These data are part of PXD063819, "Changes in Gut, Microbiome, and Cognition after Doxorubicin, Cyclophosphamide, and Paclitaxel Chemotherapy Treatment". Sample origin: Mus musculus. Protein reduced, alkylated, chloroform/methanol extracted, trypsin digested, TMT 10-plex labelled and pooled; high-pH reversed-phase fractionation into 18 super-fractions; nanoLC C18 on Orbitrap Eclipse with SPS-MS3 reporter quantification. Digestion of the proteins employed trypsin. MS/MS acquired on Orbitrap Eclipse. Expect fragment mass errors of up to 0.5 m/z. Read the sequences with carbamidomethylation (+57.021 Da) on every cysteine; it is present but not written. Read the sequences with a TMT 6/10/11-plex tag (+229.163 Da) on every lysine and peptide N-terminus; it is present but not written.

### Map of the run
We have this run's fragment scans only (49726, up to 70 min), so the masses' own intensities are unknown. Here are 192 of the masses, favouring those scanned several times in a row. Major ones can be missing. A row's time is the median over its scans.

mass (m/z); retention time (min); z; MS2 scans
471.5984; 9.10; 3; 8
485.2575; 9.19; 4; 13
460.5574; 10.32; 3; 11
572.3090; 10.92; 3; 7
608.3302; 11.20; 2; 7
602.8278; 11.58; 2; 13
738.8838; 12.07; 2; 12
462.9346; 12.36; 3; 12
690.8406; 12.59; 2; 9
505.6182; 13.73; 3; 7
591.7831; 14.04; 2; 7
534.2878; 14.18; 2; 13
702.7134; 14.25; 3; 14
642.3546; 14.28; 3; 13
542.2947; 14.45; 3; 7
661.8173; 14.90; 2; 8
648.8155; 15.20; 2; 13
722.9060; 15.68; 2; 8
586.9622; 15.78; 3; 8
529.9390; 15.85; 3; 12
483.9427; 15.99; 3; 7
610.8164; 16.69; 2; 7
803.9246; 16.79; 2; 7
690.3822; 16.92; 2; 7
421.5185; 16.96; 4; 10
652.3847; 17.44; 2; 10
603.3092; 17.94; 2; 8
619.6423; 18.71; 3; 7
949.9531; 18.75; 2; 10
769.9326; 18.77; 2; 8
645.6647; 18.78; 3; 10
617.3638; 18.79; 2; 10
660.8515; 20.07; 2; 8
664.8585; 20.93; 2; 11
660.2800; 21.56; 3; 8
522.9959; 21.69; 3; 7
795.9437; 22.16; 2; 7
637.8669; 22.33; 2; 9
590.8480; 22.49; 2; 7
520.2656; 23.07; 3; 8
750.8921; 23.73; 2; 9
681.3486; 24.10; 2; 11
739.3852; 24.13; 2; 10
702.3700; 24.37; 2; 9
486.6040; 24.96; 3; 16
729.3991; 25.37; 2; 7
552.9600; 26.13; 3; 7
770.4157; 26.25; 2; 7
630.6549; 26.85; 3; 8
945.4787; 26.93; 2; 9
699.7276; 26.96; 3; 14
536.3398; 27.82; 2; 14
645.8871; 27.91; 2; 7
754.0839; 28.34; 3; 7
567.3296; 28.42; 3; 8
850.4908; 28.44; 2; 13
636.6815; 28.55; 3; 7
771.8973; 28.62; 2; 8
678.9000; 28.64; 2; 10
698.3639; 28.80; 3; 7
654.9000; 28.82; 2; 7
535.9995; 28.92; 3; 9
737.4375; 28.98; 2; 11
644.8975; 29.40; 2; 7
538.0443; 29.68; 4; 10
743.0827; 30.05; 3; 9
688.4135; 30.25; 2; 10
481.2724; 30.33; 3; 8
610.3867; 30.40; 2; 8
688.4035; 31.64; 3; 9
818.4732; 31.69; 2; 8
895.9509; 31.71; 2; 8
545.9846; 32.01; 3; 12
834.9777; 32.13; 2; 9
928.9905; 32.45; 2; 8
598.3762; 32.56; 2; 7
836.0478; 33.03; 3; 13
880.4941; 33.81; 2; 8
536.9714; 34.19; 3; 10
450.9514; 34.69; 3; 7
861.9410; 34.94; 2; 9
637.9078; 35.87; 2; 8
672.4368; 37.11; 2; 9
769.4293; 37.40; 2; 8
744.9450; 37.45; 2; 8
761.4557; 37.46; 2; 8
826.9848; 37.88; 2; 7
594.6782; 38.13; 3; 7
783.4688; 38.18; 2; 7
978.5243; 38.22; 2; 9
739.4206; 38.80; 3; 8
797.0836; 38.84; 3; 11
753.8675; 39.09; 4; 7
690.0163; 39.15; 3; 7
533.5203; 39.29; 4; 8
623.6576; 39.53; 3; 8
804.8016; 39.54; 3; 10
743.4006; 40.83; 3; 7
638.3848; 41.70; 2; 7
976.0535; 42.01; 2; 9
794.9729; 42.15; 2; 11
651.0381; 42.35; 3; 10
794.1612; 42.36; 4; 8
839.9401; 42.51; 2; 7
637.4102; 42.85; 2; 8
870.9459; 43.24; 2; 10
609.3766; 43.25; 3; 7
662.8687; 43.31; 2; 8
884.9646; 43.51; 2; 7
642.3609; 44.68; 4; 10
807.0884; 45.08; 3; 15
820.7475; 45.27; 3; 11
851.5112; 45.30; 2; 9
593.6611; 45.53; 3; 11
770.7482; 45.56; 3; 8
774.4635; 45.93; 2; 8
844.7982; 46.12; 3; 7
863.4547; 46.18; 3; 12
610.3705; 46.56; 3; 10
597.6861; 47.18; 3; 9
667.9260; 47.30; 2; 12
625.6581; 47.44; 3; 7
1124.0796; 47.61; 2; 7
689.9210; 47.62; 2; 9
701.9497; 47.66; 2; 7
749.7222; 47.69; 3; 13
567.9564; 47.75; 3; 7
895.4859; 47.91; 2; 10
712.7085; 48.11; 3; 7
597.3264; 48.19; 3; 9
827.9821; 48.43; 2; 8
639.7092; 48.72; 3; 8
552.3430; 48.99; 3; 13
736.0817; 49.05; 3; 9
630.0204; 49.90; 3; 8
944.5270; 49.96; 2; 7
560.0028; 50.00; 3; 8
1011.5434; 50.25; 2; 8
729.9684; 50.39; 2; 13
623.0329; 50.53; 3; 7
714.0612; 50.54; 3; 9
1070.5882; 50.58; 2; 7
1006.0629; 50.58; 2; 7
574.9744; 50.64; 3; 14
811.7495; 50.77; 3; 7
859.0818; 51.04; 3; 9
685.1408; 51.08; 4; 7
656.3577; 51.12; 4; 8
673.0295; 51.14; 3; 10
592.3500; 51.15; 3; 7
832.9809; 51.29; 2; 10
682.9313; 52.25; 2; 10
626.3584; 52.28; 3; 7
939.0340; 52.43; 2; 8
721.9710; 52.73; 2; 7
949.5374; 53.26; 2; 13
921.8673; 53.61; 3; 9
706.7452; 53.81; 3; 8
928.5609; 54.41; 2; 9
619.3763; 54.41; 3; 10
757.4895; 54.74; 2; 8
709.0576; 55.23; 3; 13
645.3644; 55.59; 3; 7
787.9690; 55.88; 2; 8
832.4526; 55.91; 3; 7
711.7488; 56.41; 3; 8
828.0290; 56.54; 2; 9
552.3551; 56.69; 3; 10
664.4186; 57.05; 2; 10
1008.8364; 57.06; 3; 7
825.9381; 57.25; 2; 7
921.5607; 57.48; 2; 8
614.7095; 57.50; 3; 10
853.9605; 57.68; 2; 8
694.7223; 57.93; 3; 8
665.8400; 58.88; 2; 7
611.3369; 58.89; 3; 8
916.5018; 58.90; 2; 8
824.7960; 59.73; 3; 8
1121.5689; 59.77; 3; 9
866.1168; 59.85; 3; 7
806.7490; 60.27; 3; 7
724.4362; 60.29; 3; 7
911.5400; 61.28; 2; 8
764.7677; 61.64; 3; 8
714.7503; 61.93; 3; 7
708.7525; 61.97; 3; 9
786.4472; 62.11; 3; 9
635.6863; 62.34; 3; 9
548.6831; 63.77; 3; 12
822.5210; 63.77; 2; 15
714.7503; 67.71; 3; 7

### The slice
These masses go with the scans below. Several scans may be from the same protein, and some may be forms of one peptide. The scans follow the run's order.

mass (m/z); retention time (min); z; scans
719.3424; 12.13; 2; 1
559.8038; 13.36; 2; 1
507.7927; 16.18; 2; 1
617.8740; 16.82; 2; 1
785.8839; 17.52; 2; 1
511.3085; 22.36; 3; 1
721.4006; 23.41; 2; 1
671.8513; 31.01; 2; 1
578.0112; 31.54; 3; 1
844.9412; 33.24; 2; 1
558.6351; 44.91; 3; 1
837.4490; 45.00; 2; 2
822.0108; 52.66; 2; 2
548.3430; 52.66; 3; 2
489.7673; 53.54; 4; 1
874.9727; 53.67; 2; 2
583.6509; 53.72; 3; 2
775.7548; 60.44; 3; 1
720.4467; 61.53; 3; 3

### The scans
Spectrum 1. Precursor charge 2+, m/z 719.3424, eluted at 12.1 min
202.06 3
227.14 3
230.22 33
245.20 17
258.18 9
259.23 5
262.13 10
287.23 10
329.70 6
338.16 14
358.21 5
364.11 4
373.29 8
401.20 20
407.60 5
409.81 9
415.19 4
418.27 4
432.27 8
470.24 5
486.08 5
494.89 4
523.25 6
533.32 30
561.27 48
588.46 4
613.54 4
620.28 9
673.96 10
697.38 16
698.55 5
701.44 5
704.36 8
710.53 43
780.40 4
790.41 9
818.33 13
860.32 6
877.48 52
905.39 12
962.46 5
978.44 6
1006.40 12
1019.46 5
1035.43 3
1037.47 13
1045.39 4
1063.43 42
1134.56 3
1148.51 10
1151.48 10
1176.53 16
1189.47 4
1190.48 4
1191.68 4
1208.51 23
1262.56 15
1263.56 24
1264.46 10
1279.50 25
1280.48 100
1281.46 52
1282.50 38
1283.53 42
Hits: {"GNCPCSTGISR": 0.99}
Protein: Collagen alpha-4(VI) chain (Col6a4, A2AX52)
Fragment ions: y2 262.13; y4 432.27; y5 533.32; y6 620.28; y7 780.40; y8 877.48; y9 1037.47; y10 1151.48; b1 287.23; b2 401.20; b3 561.27; b5 818.33; b6 905.39; b7 1006.40; b8 1063.43; b9 1176.53; b10 1263.56; y2-NH3 245.20; y3-NH3 358.21; y4-NH3 415.19; y5-H2O²⁺ 258.18; y8-NH3 860.32; y9-H2O 1019.46; y10-NH3 1134.56; b8-H2O 1045.39; a2 373.29; a7 978.44; a8 1035.43; a9 1148.51; precursor-H2O²⁺ 710.53; b10 iso1 1264.46

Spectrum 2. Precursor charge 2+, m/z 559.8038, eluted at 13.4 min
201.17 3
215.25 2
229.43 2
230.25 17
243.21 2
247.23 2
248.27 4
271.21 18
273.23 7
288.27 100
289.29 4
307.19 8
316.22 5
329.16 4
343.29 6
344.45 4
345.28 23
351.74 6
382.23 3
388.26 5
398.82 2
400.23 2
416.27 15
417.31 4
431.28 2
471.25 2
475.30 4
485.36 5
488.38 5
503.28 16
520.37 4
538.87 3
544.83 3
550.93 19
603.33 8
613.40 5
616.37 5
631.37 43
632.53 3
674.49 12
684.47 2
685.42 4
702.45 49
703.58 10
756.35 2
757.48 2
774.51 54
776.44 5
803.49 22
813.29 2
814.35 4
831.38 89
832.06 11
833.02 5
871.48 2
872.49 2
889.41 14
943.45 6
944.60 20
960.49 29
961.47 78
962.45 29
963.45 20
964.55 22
Hits: {"DASQAELR": 0.99}
Protein: Collagen alpha-4(VI) chain (Col6a4, A2AX52)
Fragment ions: y2 288.27; y3 417.31; y4 488.38; y5 616.37; y7 774.51; b1 345.28; b2 416.27; b3 503.28; b4 631.37; b5 702.45; b6 831.38; b7 944.60; y2-NH3 271.21; y3-NH3 400.23; y4-NH3 471.25; b3-H2O 485.36; b4-H2O 613.40; b5-H2O 684.47; b6-NH3 814.35; a2 388.26; a3 475.30; a6 803.49; precursor-H2O²⁺ 550.93; b4 iso1 632.53

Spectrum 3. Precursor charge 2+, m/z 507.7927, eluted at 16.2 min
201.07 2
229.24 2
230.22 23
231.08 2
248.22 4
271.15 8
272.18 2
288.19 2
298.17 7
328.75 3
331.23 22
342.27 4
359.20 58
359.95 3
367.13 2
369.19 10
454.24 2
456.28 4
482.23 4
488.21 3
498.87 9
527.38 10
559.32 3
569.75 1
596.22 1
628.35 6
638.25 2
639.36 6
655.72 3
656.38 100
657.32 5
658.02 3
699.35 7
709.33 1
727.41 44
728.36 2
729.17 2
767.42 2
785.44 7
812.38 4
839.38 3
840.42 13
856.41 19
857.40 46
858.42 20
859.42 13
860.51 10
Hits: {"EPAEALR": 0.99}
Protein: Collagen alpha-4(VI) chain (Col6a4, A2AX52)
Fragment ions: y2 288.19; y4 488.21; y5 559.32; y6 656.38; y6²⁺ 328.75; b2 456.28; b3 527.38; b5 727.41; b6 840.42; y3-NH3 342.27; b5-H2O 709.33; a1 331.23; a4 628.35; a5 699.35; y2-NH3 or y5-H2O²⁺ 271.15; y3 or b1 359.20; precursor-H2O²⁺ 498.87; y6 iso1 657.32; b5 iso1 728.36

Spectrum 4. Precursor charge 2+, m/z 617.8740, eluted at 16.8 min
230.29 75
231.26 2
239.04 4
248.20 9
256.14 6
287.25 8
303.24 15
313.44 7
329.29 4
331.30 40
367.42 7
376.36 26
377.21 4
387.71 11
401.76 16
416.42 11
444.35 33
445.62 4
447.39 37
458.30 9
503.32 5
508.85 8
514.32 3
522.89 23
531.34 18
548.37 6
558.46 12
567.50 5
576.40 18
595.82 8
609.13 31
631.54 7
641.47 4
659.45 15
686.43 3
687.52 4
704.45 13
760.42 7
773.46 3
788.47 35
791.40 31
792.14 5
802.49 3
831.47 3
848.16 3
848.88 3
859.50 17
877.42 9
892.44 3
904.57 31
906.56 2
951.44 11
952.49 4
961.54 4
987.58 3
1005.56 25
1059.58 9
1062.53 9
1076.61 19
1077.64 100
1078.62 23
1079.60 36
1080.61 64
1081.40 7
Hits: {"TLSQEAK": 0.99}
Protein: Collagen alpha-4(VI) chain (Col6a4, A2AX52)
Fragment ions: y1 376.36; y2 447.39; y3 576.40; y4 704.45; y5 791.40; y6 904.57; b1 331.30; b2 444.35; b3 531.34; b4 659.45; b5 788.47; b6 859.50; y3-H2O 558.46; y4-H2O 686.43; y4-NH3 687.52; y5-H2O 773.46; b3-NH3 514.32; b4-H2O 641.47; a1 303.24; a2 416.42; a3 503.32; a6 831.47; precursor-H2O²⁺ 609.13; y1 iso1 377.21

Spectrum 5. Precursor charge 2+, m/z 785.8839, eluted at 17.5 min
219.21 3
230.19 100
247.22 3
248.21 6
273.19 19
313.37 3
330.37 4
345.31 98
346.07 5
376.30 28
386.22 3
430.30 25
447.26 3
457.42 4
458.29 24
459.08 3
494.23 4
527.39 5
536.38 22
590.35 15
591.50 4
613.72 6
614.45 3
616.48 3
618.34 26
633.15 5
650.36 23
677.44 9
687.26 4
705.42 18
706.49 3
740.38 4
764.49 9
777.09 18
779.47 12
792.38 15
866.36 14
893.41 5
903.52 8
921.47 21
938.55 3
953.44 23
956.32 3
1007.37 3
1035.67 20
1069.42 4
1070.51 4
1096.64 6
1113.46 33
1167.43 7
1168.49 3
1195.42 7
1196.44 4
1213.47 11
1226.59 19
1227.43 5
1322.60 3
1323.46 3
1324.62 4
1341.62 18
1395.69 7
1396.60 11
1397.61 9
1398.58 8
Hits: {"DICSSENCK": 0.99}
Protein: Collagen alpha-4(VI) chain (Col6a4, A2AX52)
Fragment ions: y1 376.30; y2 536.38; y3 650.36; y4 779.47; y5 866.36; y6 953.44; y7 1113.46; y8 1226.59; y8²⁺ 613.72; b1 345.31; b2 458.29; b3 618.34; b4 705.42; b5 792.38; b6 921.47; b7 1035.67; b8 1195.42; b4-H2O 687.26; b6-H2O 903.52; a2 430.30; a3 590.35; a6 893.41; precursor-H2O²⁺ 777.09; b4 iso1 706.49; b8 iso1 1196.44; y8 iso1 1227.43

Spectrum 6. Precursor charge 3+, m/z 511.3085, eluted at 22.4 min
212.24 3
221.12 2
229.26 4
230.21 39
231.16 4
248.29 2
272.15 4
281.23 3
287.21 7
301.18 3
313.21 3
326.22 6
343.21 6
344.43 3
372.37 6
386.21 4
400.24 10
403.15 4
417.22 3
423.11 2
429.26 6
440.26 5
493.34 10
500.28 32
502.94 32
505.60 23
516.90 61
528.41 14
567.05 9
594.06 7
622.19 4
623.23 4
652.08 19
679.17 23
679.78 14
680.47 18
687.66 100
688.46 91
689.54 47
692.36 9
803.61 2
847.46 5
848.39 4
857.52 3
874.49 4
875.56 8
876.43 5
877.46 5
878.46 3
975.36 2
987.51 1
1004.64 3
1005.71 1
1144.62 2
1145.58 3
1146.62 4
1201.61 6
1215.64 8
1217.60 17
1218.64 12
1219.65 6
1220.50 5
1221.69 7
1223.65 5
Hits: {"GLQFKPGGNR": 0.99}
Protein: Collagen alpha-4(VI) chain (Col6a4, A2AX52)
Fragment ions: y4 403.15; y6 857.52; y6²⁺ 429.26; y7 1004.64; y7²⁺ 502.94; y8²⁺ 567.05; b1 287.21; b2 400.24; b3 528.41; b5²⁺ 516.90; b7²⁺ 594.06; b9²⁺ 679.17; y2-NH3 272.15; y4-NH3 386.21; a2 372.37; y5 or a3 500.28; precursor-H2O³⁺ 505.60; y7 iso1 1005.71

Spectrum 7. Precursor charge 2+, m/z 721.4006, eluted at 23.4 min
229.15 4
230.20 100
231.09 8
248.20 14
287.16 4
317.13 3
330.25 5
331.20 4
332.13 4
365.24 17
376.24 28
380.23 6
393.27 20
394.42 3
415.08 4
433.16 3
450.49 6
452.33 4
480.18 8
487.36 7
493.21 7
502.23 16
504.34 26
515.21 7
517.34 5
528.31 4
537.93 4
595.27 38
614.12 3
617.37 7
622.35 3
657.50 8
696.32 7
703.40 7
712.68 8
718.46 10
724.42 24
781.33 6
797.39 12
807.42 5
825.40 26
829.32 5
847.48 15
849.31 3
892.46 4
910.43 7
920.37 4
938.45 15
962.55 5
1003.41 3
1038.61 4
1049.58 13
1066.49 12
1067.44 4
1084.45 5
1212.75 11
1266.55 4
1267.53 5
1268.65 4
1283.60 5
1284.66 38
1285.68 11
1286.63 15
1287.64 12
Hits: {"YSDETIQK": 0.99}
Protein: Collagen alpha-4(VI) chain (Col6a4, A2AX52)
Fragment ions: y1 376.24; y2 504.34; y3 617.37; y4 718.46; y5 847.48; y6 962.55; y7 1049.58; b1 393.27; b2 480.18; b3 595.27; b4 724.42; b5 825.40; b6 938.45; b7 1066.49; y2-NH3 487.36; b5-H2O 807.42; b6-H2O 920.37; a1 365.24; a2 452.33; a4 696.32; a5 797.39; a6 910.43; a7 1038.61; b1 iso1 394.42; b7 iso1 1067.44

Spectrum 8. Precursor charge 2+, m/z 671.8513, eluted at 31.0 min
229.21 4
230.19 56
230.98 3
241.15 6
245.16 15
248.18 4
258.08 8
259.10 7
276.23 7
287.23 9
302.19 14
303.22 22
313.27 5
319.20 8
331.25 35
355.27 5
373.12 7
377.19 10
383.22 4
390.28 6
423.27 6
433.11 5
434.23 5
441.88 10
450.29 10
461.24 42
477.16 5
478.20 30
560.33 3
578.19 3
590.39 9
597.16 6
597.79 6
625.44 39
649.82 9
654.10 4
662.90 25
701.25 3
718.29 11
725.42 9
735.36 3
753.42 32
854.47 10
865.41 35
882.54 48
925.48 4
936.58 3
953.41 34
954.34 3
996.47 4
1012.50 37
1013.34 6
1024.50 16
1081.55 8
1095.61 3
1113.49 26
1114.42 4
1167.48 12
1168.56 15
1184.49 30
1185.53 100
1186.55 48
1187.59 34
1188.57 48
Hits: {"TFFQEAAGSR": 0.99}
Protein: Collagen alpha-4(VI) chain (Col6a4, A2AX52)
Fragment ions: y3 319.20; y4 390.28; y5 461.24; y6 590.39; y7 718.29; y8 865.41; y8²⁺ 433.11; y9 1012.50; b1 331.25; b2 478.20; b3 625.44; b4 753.42; b5 882.54; b6 953.41; b7 1024.50; b8 1081.55; b9 1168.56; y2-NH3 245.16; y3-NH3 302.19; y4-NH3 373.12; y7-NH3 701.25; b4-H2O 735.36; b6-NH3 936.58; a1 303.22; a2 450.29; a4 725.42; a5 854.47; a6 925.48; a7 996.47; precursor-H2O²⁺ 662.90; b6 iso1 954.34; y9 iso1 1013.34

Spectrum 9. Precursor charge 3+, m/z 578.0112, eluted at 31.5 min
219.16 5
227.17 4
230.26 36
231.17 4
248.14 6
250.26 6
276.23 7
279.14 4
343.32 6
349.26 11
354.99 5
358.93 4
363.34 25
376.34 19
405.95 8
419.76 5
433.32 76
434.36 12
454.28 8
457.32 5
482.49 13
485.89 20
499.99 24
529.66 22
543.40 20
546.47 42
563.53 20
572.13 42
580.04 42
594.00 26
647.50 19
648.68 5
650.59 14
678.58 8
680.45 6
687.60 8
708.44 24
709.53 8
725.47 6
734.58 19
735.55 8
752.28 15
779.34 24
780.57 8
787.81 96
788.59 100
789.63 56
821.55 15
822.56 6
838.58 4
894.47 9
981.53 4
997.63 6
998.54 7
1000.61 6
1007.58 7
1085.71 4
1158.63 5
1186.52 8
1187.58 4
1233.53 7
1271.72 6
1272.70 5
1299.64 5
Hits: {"LRPELCSTLGK": 0.99}
Protein: Collagen alpha-4(VI) chain (Col6a4, A2AX52)
Fragment ions: y1 376.34; y2 433.32; y3 546.47; y4 647.50; y5 734.58; y6 894.47; y7 1007.58; b1 343.32; b2²⁺ 250.26; b4 725.47; b4²⁺ 363.34; b5 838.58; b5²⁺ 419.76; b6 998.54; b6²⁺ 499.99; b7 1085.71; b7²⁺ 543.40; b8²⁺ 594.00; b9²⁺ 650.59; y5-H2O²⁺ 358.93; b2-NH3 482.49; b4-NH3 708.44; b5-NH3 821.55; precursor-H2O³⁺ 572.13; y2 iso1 434.36; y4 iso1 648.68; b4-NH3 iso1 709.53; y5 iso1 735.55; b5-NH3 iso1 822.56

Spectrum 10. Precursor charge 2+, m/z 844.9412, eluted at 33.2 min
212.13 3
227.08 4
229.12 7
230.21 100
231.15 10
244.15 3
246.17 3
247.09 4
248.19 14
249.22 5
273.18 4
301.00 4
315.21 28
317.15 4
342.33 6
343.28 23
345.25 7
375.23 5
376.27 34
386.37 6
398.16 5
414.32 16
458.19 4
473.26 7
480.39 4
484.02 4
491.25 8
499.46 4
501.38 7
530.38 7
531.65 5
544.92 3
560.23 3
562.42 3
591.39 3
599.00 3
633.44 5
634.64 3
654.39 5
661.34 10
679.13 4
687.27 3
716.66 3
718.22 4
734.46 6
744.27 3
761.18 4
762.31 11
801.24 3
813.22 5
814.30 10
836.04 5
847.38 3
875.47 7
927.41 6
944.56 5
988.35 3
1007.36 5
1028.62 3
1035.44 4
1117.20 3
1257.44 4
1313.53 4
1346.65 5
Hits: {"LASCTLCYDK": 0.99}
Protein: Collagen alpha-4(VI) chain (Col6a4, A2AX52)
Fragment ions: y1 376.27; y2 491.25; y3 654.39; y4 814.30; y5 927.41; y6 1028.62; y9 1346.65; b1 343.28; b2 414.32; b3 501.38; b4 661.34; b5 762.31; b6 875.47; b7 1035.44; b9 1313.53; a1 315.21; a2 386.37; a4 633.44; precursor-H2O²⁺ 836.04

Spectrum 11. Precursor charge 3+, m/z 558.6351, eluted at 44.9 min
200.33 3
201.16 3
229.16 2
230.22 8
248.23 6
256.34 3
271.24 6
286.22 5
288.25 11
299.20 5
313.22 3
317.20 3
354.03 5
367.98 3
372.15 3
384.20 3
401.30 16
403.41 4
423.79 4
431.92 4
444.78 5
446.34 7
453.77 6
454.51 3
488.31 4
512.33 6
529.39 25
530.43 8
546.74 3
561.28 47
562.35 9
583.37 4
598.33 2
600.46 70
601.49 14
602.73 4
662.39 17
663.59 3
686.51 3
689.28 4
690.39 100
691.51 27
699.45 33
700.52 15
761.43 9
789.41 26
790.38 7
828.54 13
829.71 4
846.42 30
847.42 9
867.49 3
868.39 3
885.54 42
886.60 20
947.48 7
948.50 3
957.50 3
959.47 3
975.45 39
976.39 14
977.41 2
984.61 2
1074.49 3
Hits: {"SEDEVGEVAQILR": 0.99}
Protein: Collagen alpha-4(VI) chain (Col6a4, A2AX52)
Fragment ions: y2 288.25; y3 401.30; y4 529.39; y5 600.46; y6 699.45; y7 828.54; y8 885.54; y9 984.61; b1 317.20; b2 446.34; b3 561.28; b4 690.39; b5 789.41; b6 846.42; b6²⁺ 423.79; b7 975.45; b7²⁺ 488.31; b8 1074.49; y2-NH3 271.24; y4-NH3 512.33; y5-NH3 583.37; y8-H2O 867.49; b7-H2O 957.50; a4 662.39; a5 761.43; y4 iso1 530.43; b3 iso1 562.35; y5 iso1 601.49; b4 iso1 691.51; y6 iso1 700.52; b5 iso1 790.38; y7 iso1 829.71; b6 iso1 847.42; y8 iso1 886.60; b7 iso1 976.39

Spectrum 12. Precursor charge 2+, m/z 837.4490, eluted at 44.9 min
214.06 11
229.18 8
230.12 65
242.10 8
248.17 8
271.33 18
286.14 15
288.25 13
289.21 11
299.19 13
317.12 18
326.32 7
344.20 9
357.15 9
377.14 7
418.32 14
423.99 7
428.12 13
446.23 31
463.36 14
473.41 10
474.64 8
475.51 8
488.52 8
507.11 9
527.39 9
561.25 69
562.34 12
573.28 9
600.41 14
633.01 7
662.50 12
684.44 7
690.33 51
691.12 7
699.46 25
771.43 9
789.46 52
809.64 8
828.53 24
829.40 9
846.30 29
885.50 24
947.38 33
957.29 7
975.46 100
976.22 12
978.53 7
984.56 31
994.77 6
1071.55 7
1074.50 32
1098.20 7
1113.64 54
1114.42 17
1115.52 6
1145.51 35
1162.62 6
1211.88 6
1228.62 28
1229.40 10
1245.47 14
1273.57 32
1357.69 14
Same neutral mass as scan 11, in a different charge state and at about the same time. The peaks in common include that scan's b7, b8, y2, y5, y6, y7, y8 and y9.
Hits: {"SEDEVGEVAQILR": 0.99}
Protein: Collagen alpha-4(VI) chain (Col6a4, A2AX52)
Fragment ions: y2 288.25; y5 600.41; y6 699.46; y7 828.53; y8 885.50; y9 984.56; y10 1113.64; y11 1228.62; y12 1357.69; b1 317.12; b2 446.23; b3 561.25; b4 690.33; b5 789.46; b6 846.30; b7 975.46; b8 1074.50; b9 1145.51; b10 1273.57; b2-H2O 428.12; b5-H2O 771.43; b7-H2O 957.29; a2 418.32; b3 iso1 562.34; y7 iso1 829.40

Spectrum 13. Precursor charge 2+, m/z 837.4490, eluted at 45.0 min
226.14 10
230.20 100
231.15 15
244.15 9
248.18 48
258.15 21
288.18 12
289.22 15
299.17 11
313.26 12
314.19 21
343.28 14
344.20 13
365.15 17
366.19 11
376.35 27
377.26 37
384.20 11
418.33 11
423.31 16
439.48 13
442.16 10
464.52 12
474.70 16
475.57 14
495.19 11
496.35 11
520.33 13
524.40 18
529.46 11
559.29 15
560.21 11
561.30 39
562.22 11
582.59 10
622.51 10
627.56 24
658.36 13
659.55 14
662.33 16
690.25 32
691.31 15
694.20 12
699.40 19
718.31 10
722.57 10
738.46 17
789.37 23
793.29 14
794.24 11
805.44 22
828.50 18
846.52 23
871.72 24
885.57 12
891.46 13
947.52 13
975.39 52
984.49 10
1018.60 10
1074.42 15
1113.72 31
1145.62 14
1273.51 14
Same precursor as scan 12 and at about the same time. Recurring here: that scan's b9, b10, y2, y6, y7, y8, y9 and y10.
Hits: {"SEDEVGEVAQILR": 0.99}
Protein: Collagen alpha-4(VI) chain (Col6a4, A2AX52)
Fragment ions: y2 288.18; y4 529.46; y6 699.40; y7 828.50; y8 885.57; y9 984.49; y10 1113.72; b3 561.30; b4 690.25; b5 789.37; b6 846.52; b7 975.39; b8 1074.42; b9 1145.62; b10 1273.51; a1 289.22; a2 418.33; a4 662.33; b3 iso1 562.22; b4 iso1 691.31

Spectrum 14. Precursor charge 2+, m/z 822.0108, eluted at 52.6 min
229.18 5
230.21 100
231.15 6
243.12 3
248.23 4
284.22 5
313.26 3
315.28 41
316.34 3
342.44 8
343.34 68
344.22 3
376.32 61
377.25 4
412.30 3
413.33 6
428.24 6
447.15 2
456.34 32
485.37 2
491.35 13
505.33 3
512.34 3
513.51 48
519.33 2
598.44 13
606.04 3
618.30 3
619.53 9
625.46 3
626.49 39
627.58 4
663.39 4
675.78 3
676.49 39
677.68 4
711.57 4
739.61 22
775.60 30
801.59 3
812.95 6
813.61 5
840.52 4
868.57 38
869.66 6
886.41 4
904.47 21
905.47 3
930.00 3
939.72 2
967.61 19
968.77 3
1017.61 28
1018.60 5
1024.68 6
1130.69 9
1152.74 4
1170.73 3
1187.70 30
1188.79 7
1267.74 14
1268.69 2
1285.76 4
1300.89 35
Hits: {"IIGILEVGQDK": 0.99}
Protein: Collagen alpha-4(VI) chain (Col6a4, A2AX52)
Fragment ions: y1 376.32; y2 491.35; y3 619.53; y4 676.49; y5 775.60; y6 904.47; y7 1017.61; y8 1130.69; y9 1187.70; y10 1300.89; b1 343.34; b2 456.34; b3 513.51; b4 626.49; b5 739.61; b6 868.57; b7 967.61; b8 1024.68; b9 1152.74; b10 1267.74; y9-NH3 1170.73; a1 315.28; a3 485.37; a4 598.44; a5 711.57; a7 939.72; y1 iso1 377.25; b4 iso1 627.58; y4 iso1 677.68; b6 iso1 869.66; y6 iso1 905.47; b7 iso1 968.77; y7 iso1 1018.60; y9 iso1 1188.79; b10 iso1 1268.69

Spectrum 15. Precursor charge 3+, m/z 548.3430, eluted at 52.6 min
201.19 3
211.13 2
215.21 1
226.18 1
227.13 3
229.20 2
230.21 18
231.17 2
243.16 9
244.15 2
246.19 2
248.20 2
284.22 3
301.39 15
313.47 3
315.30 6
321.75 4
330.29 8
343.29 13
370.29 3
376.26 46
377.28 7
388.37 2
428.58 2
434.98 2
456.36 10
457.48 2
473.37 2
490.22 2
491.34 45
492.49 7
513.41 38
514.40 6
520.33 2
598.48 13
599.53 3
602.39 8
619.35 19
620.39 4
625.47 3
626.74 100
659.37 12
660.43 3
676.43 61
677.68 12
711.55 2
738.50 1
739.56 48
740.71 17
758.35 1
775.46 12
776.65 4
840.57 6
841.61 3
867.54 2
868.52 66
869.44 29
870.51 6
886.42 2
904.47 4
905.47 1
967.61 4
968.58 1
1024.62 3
Same neutral mass as scan 14, at another charge and at about the same time. The peaks in common include scan 14's b7, b8, y1, y2, y3, y4, y5 and y6.
Hits: {"IIGILEVGQDK": 0.99}
Protein: Collagen alpha-4(VI) chain (Col6a4, A2AX52)
Fragment ions: y1 376.26; y2 491.34; y3 619.35; y4 676.43; y5 775.46; y6 904.47; b1 343.29; b2 456.36; b3 513.41; b5 739.56; b5²⁺ 370.29; b6 868.52; b7 967.61; b8 1024.62; y2-H2O 473.37; y3-NH3 602.39; y4-NH3 659.37; b10-H2O²⁺ 625.47; a1 315.30; a4 598.48; y1 iso1 377.28; b2 iso1 457.48; y2 iso1 492.49; b3 iso1 514.40; y3 iso1 620.39; y4-NH3 iso1 660.43; b5 iso1 740.71; y5 iso1 776.65; b6 iso1 869.44; y6 iso1 905.47; b7 iso1 968.58

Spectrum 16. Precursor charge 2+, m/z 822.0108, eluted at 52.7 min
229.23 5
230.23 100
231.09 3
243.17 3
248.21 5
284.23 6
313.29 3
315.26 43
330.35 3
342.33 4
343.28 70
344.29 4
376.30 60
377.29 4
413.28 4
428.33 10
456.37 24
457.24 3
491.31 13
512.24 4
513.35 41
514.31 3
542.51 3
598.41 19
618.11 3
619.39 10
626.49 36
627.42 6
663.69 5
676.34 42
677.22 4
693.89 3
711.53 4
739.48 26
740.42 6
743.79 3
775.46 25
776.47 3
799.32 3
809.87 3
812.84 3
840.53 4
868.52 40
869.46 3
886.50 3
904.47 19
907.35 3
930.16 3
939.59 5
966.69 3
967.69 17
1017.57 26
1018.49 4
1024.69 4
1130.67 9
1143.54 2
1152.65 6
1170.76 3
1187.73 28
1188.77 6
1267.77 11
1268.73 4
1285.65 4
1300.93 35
Same precursor as scan 14 and at about the same time. Shared peaks include scan 14's y3, y4, y5, y6, y7, y8, y9 and y10.
Hits: {"IIGILEVGQDK": 0.99}
Protein: Collagen alpha-4(VI) chain (Col6a4, A2AX52)
Fragment ions: y1 376.30; y2 491.31; y3 619.39; y4 676.34; y5 775.46; y6 904.47; y7 1017.57; y8 1130.67; y9 1187.73; y10 1300.93; b1 343.28; b2 456.37; b3 513.35; b4 626.49; b5 739.48; b6 868.52; b7 967.69; b8 1024.69; b9 1152.65; b10 1267.77; y6-H2O 886.50; y9-NH3 1170.76; a1 315.26; a2 428.33; a4 598.41; a5 711.53; y1 iso1 377.29; b2 iso1 457.24; b3 iso1 514.31; b4 iso1 627.42; y4 iso1 677.22; b5 iso1 740.42; y5 iso1 776.47; b6 iso1 869.46; y7 iso1 1018.49; y9 iso1 1188.77; b10 iso1 1268.73

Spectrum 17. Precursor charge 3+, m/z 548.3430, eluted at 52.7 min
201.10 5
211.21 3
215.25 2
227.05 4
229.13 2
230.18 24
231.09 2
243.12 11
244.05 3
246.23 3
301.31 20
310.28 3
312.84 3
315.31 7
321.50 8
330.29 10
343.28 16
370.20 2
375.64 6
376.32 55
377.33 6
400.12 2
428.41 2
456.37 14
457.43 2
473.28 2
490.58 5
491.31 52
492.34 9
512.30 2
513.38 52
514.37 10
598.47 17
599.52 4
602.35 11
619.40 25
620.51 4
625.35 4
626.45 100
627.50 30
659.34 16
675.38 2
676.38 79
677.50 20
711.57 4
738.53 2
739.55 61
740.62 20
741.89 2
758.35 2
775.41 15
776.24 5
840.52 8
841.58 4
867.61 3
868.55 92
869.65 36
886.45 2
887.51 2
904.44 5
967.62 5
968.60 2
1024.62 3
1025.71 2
The same precursor as scan 15 and at about the same time. Recurring here: that scan's b7, b8, y1, y2, y3, y4, y5 and y6.
Hits: {"IIGILEVGQDK": 0.99}
Protein: Collagen alpha-4(VI) chain (Col6a4, A2AX52)
Fragment ions: y1 376.32; y2 491.31; y2²⁺ 246.23; y3 619.40; y3²⁺ 310.28; y4 676.38; y5 775.41; y6 904.44; b1 343.28; b2 456.37; b3 513.38; b4 626.45; b5 739.55; b5²⁺ 370.20; b6 868.55; b7 967.62; b8 1024.62; y2-H2O 473.28; y3-NH3 602.35; y4-NH3 659.34; b10-H2O²⁺ 625.35; a1 315.31; a4 598.47; y1 iso1 377.33; b2 iso1 457.43; y2 iso1 492.34; b3 iso1 514.37; y3 iso1 620.51; b4 iso1 627.50; y4 iso1 677.50; b5 iso1 740.62; y5 iso1 776.24; b6 iso1 869.65; b7 iso1 968.60; b8 iso1 1025.71

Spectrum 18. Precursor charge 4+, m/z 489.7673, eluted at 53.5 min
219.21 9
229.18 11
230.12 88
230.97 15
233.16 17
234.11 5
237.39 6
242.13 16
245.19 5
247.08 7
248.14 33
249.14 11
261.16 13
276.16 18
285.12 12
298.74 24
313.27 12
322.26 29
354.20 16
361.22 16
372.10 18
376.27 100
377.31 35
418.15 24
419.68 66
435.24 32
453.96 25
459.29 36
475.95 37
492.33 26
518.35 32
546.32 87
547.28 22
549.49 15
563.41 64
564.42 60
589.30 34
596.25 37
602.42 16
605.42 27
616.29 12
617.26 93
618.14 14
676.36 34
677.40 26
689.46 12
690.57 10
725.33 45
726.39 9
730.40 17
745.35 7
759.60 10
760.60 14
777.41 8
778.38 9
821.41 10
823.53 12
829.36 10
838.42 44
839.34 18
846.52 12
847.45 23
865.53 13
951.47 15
Hits: {"MGQALQFILEHHFR": 0.99}
Protein: Collagen alpha-4(VI) chain (Col6a4, A2AX52)
Fragment ions: y2 322.26; y3 459.29; y3²⁺ 230.12; y4 596.25; y4²⁺ 298.74; y5 725.33; y6 838.42; y6²⁺ 419.68; y7 951.47; b1 361.22; b2 418.15; b3 546.32; b4 617.26; b5 730.40; b9²⁺ 616.29; y6-NH3 821.41; a3 518.35; b3 iso1 547.28; b4 iso1 618.14; y5 iso1 726.39; y6 iso1 839.34

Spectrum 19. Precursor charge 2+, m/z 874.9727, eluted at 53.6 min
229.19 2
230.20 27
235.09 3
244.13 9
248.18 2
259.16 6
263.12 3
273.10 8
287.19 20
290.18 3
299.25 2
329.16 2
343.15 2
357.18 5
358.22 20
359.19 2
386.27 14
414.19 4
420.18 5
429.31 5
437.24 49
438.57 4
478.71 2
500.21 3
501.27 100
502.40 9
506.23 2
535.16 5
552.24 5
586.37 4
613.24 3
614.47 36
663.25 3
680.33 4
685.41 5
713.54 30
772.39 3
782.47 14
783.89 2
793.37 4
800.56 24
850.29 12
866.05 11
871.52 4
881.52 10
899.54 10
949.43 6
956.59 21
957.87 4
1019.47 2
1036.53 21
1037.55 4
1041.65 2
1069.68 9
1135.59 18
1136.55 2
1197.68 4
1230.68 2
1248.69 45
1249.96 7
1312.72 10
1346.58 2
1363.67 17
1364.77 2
Hits: {"GVDIVSVGLQDFDR": 0.99}
Protein: Collagen alpha-4(VI) chain (Col6a4, A2AX52)
Fragment ions: y2 290.18; y3 437.24; y4 552.24; y5 680.33; y6 793.37; y7 850.29; y8 949.43; y9 1036.53; y10 1135.59; y11 1248.69; y12 1363.67; b1 287.19; b2 386.27; b3 501.27; b4 614.47; b5 713.54; b6 800.56; b7 899.54; b8 956.59; b9 1069.68; b10 1197.68; b11 1312.72; y2-NH3 273.10; y3-NH3 420.18; y4-NH3 535.16; y5-NH3 663.25; y9-NH3 1019.47; y11-H2O 1230.68; y12-NH3 1346.58; b6-H2O 782.47; b7-H2O 881.52; a1 259.16; a2 358.22; a4 586.37; a5 685.41; a7 871.52; a9 1041.65; precursor-H2O²⁺ 866.05; b3 iso1 502.40; y9 iso1 1037.55; y10 iso1 1136.55; y12 iso1 1364.77

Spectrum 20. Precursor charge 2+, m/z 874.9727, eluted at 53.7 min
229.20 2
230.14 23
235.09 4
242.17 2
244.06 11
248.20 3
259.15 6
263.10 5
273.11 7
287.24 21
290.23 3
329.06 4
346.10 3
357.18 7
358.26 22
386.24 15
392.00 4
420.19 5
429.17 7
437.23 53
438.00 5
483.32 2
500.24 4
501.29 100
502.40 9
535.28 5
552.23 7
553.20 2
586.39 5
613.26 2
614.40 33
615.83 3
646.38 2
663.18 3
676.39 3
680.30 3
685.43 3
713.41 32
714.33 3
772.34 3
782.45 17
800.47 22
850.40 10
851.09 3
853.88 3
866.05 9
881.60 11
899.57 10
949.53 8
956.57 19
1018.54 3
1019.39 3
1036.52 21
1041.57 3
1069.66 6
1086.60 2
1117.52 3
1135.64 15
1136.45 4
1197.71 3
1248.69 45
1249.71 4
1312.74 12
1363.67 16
Same precursor as scan 19 and at about the same time. The peaks in common include that scan's y4, y5, y7, y8, y9, y10, y11 and y12.
Hits: {"GVDIVSVGLQDFDR": 0.99}
Protein: Collagen alpha-4(VI) chain (Col6a4, A2AX52)
Fragment ions: y2 290.23; y3 437.23; y4 552.23; y5 680.30; y7 850.40; y8 949.53; y9 1036.52; y10 1135.64; y11 1248.69; y12 1363.67; b1 287.24; b2 386.24; b3 501.29; b4 614.40; b5 713.41; b6 800.47; b7 899.57; b8 956.57; b9 1069.66; b10 1197.71; b11 1312.74; y2-NH3 273.11; y3-NH3 420.19; y4-NH3 535.28; y9-H2O 1018.54; y10-H2O 1117.52; b3-H2O 483.32; b6-H2O 782.45; b7-H2O 881.60; a1 259.15; a2 358.26; a4 586.39; a5 685.43; precursor-H2O²⁺ 866.05; b3 iso1 502.40; y4 iso1 553.20; b5 iso1 714.33; y10 iso1 1136.45; y11 iso1 1249.71

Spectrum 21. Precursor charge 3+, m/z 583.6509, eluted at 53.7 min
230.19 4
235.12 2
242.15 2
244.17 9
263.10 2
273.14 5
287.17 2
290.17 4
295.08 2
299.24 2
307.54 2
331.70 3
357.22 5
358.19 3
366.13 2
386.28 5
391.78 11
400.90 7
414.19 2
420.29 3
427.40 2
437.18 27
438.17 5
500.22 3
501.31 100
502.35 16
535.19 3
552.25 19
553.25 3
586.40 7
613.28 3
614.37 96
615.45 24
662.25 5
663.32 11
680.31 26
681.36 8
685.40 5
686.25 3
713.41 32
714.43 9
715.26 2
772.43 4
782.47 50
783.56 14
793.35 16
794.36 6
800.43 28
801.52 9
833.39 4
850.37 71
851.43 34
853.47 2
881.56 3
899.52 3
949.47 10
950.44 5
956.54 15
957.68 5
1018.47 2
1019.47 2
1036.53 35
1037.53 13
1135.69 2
Same neutral mass as scan 19, in a different charge state and at about the same time. The peaks in common include scan 19's y2, y3, y4, y5, y6, y7, y8 and y9.
Hits: {"GVDIVSVGLQDFDR": 0.99}
Protein: Collagen alpha-4(VI) chain (Col6a4, A2AX52)
Fragment ions: y2 290.17; y3 437.18; y4 552.25; y5 680.31; y6 793.35; y7 850.37; y8 949.47; y9 1036.53; b1 287.17; b2 386.28; b3 501.31; b4 614.37; b5 713.41; b6 800.43; b7 899.52; b8 956.54; y2-NH3 273.14; y5-H2O 662.25; y5-NH3 663.32; y7-NH3 833.39; b6-H2O 782.47; b7-H2O 881.56; a4 586.40; a5 685.40; a6 772.43; y3 iso1 438.17; b3 iso1 502.35; y4 iso1 553.25; b4 iso1 615.45; y5 iso1 681.36; b5 iso1 714.43; b6-H2O iso1 783.56; y6 iso1 794.36; b6 iso1 801.52; y7 iso1 851.43; y8 iso1 950.44; b8 iso1 957.68; y9 iso1 1037.53

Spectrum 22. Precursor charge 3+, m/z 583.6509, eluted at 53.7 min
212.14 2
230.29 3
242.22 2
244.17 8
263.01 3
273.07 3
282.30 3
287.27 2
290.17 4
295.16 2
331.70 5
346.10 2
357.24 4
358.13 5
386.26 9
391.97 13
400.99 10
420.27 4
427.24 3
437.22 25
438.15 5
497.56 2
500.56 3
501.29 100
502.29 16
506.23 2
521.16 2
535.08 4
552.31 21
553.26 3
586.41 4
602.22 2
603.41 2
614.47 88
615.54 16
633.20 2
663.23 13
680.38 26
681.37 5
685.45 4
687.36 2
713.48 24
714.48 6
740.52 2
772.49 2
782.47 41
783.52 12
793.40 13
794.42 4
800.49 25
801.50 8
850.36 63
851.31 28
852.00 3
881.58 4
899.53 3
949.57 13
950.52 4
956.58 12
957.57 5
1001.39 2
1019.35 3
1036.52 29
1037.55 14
Same precursor as scan 21 and at about the same time. Shared peaks include that scan's y2, y3, y4, y5, y6, y7, y8 and y9.
Hits: {"GVDIVSVGLQDFDR": 0.99}
Protein: Collagen alpha-4(VI) chain (Col6a4, A2AX52)
Fragment ions: y2 290.17; y3 437.22; y4 552.31; y5 680.38; y6 793.40; y7 850.36; y8 949.57; y9 1036.52; b1 287.27; b2 386.26; b3 501.29; b4 614.47; b5 713.48; b6 800.49; b6²⁺ 400.99; b7 899.53; b8 956.58; y3-NH3 420.27; y5-NH3 663.23; b6-H2O 782.47; b7-H2O 881.58; a4 586.41; a5 685.45; a6 772.49; y3 iso1 438.15; b3 iso1 502.29; y4 iso1 553.26; b4 iso1 615.54; y5 iso1 681.37; b5 iso1 714.48; b6-H2O iso1 783.52; y6 iso1 794.42; b6 iso1 801.50; y7 iso1 851.31; y8 iso1 950.52; b8 iso1 957.57; y9 iso1 1037.55

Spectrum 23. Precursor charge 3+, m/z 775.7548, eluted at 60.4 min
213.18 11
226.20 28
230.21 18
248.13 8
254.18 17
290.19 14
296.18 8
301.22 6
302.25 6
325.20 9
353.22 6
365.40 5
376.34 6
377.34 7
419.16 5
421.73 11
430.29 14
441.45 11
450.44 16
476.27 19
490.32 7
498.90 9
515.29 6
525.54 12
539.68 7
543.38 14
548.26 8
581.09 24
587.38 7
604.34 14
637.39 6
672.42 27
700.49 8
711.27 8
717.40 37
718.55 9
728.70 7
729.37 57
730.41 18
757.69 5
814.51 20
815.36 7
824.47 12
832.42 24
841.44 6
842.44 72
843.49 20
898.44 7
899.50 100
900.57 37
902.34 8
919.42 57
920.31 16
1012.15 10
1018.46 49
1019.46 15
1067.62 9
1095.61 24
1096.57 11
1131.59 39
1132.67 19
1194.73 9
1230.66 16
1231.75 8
Hits: {"AELEGIGPVVLVSDLQGEDR": 0.99}
Protein: Collagen alpha-4(VI) chain (Col6a4, A2AX52)
Fragment ions: y2 290.19; y3 419.16; y4 476.27; y5 604.34; y6 717.40; y7 832.42; y8 919.42; y9 1018.46; y10 1131.59; y11 1230.66; b1 301.22; b2 430.29; b3 543.38; b4 672.42; b5 729.37; b6 842.44; b6²⁺ 421.73; b7 899.50; b7²⁺ 450.44; b9 1095.61; b10 1194.73; y8-NH3 902.34; b6-H2O 824.47; a3 515.29; a6 814.51; y6 iso1 718.55; b5 iso1 730.41; b6 iso1 843.49; b7 iso1 900.57; y8 iso1 920.31; y9 iso1 1019.46; b9 iso1 1096.57; y10 iso1 1132.67; y11 iso1 1231.75

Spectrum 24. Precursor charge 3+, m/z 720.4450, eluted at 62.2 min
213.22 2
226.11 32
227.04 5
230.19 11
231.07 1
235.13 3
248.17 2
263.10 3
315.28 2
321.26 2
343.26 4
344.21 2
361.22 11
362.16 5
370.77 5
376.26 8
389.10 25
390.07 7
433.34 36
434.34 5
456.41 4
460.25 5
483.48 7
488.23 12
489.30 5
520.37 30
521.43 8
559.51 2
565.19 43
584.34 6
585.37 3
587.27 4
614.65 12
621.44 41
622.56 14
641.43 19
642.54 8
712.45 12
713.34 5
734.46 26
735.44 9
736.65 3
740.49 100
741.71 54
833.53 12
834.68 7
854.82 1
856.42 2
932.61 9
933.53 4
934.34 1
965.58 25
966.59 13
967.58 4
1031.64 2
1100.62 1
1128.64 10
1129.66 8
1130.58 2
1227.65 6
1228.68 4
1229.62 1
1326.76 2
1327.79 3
Hits: {"LLQGVPQYVVVITSGK": 0.99}
Protein: Collagen alpha-4(VI) chain (Col6a4, A2AX52)
Fragment ions: y1 376.26; y2 433.34; y3 520.37; y4 621.44; y5 734.46; y6 833.53; y7 932.61; y8 1031.64; b1 343.26; b2 456.41; b3 584.34; b4 641.43; b5 740.49; b5²⁺ 370.77; b7 965.58; b8 1128.64; b8²⁺ 565.19; b9 1227.65; b9²⁺ 614.65; b10 1326.76; a1 315.28; a5 712.45; y2 iso1 434.34; y3 iso1 521.43; y4 iso1 622.56; b4 iso1 642.54; y5 iso1 735.44; y6 iso1 834.68; y7 iso1 933.53; b7 iso1 966.59; b8 iso1 1129.66; b9 iso1 1228.68

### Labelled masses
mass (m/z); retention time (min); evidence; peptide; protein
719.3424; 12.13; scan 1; GNCPCSTGISR; Col6a4
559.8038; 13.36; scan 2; DASQAELR; Col6a4
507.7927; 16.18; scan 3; EPAEALR; Col6a4
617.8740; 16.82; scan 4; TLSQEAK; Col6a4
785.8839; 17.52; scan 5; DICSSENCK; Col6a4
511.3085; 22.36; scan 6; GLQFKPGGNR; Col6a4
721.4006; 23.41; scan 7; YSDETIQK; Col6a4
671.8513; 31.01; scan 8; TFFQEAAGSR; Col6a4
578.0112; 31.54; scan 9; LRPELCSTLGK; Col6a4
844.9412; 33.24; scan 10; LASCTLCYDK; Col6a4
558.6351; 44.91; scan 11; SEDEVGEVAQILR; Col6a4
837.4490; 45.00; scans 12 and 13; SEDEVGEVAQILR; Col6a4
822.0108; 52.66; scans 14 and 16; IIGILEVGQDK; Col6a4
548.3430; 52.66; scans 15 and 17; IIGILEVGQDK; Col6a4
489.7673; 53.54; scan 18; MGQALQFILEHHFR; Col6a4
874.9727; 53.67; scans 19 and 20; GVDIVSVGLQDFDR; Col6a4
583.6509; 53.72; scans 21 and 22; GVDIVSVGLQDFDR; Col6a4
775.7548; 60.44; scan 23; AELEGIGPVVLVSDLQGEDR; Col6a4
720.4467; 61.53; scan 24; LLQGVPQYVVVITSGK; Col6a4

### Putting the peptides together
- Scans 1, 2, 3, 4, 5, 6, 7, 8, 9, 10, 11, 12, 13, 14, 15, 16, 17, 18, 19, 20, 21, 22, 23 and 24: 16 peptides of Collagen alpha-4(VI) chain (Col6a4, A2AX52). These scans cover residues 101-124, 153-159, 172-179, 206-216, 456-466, 520-558, 561-594, 1017-1025, 1279-1286, 1759-1769, 1953-1962 and 2121-2127 of its 2309 residues.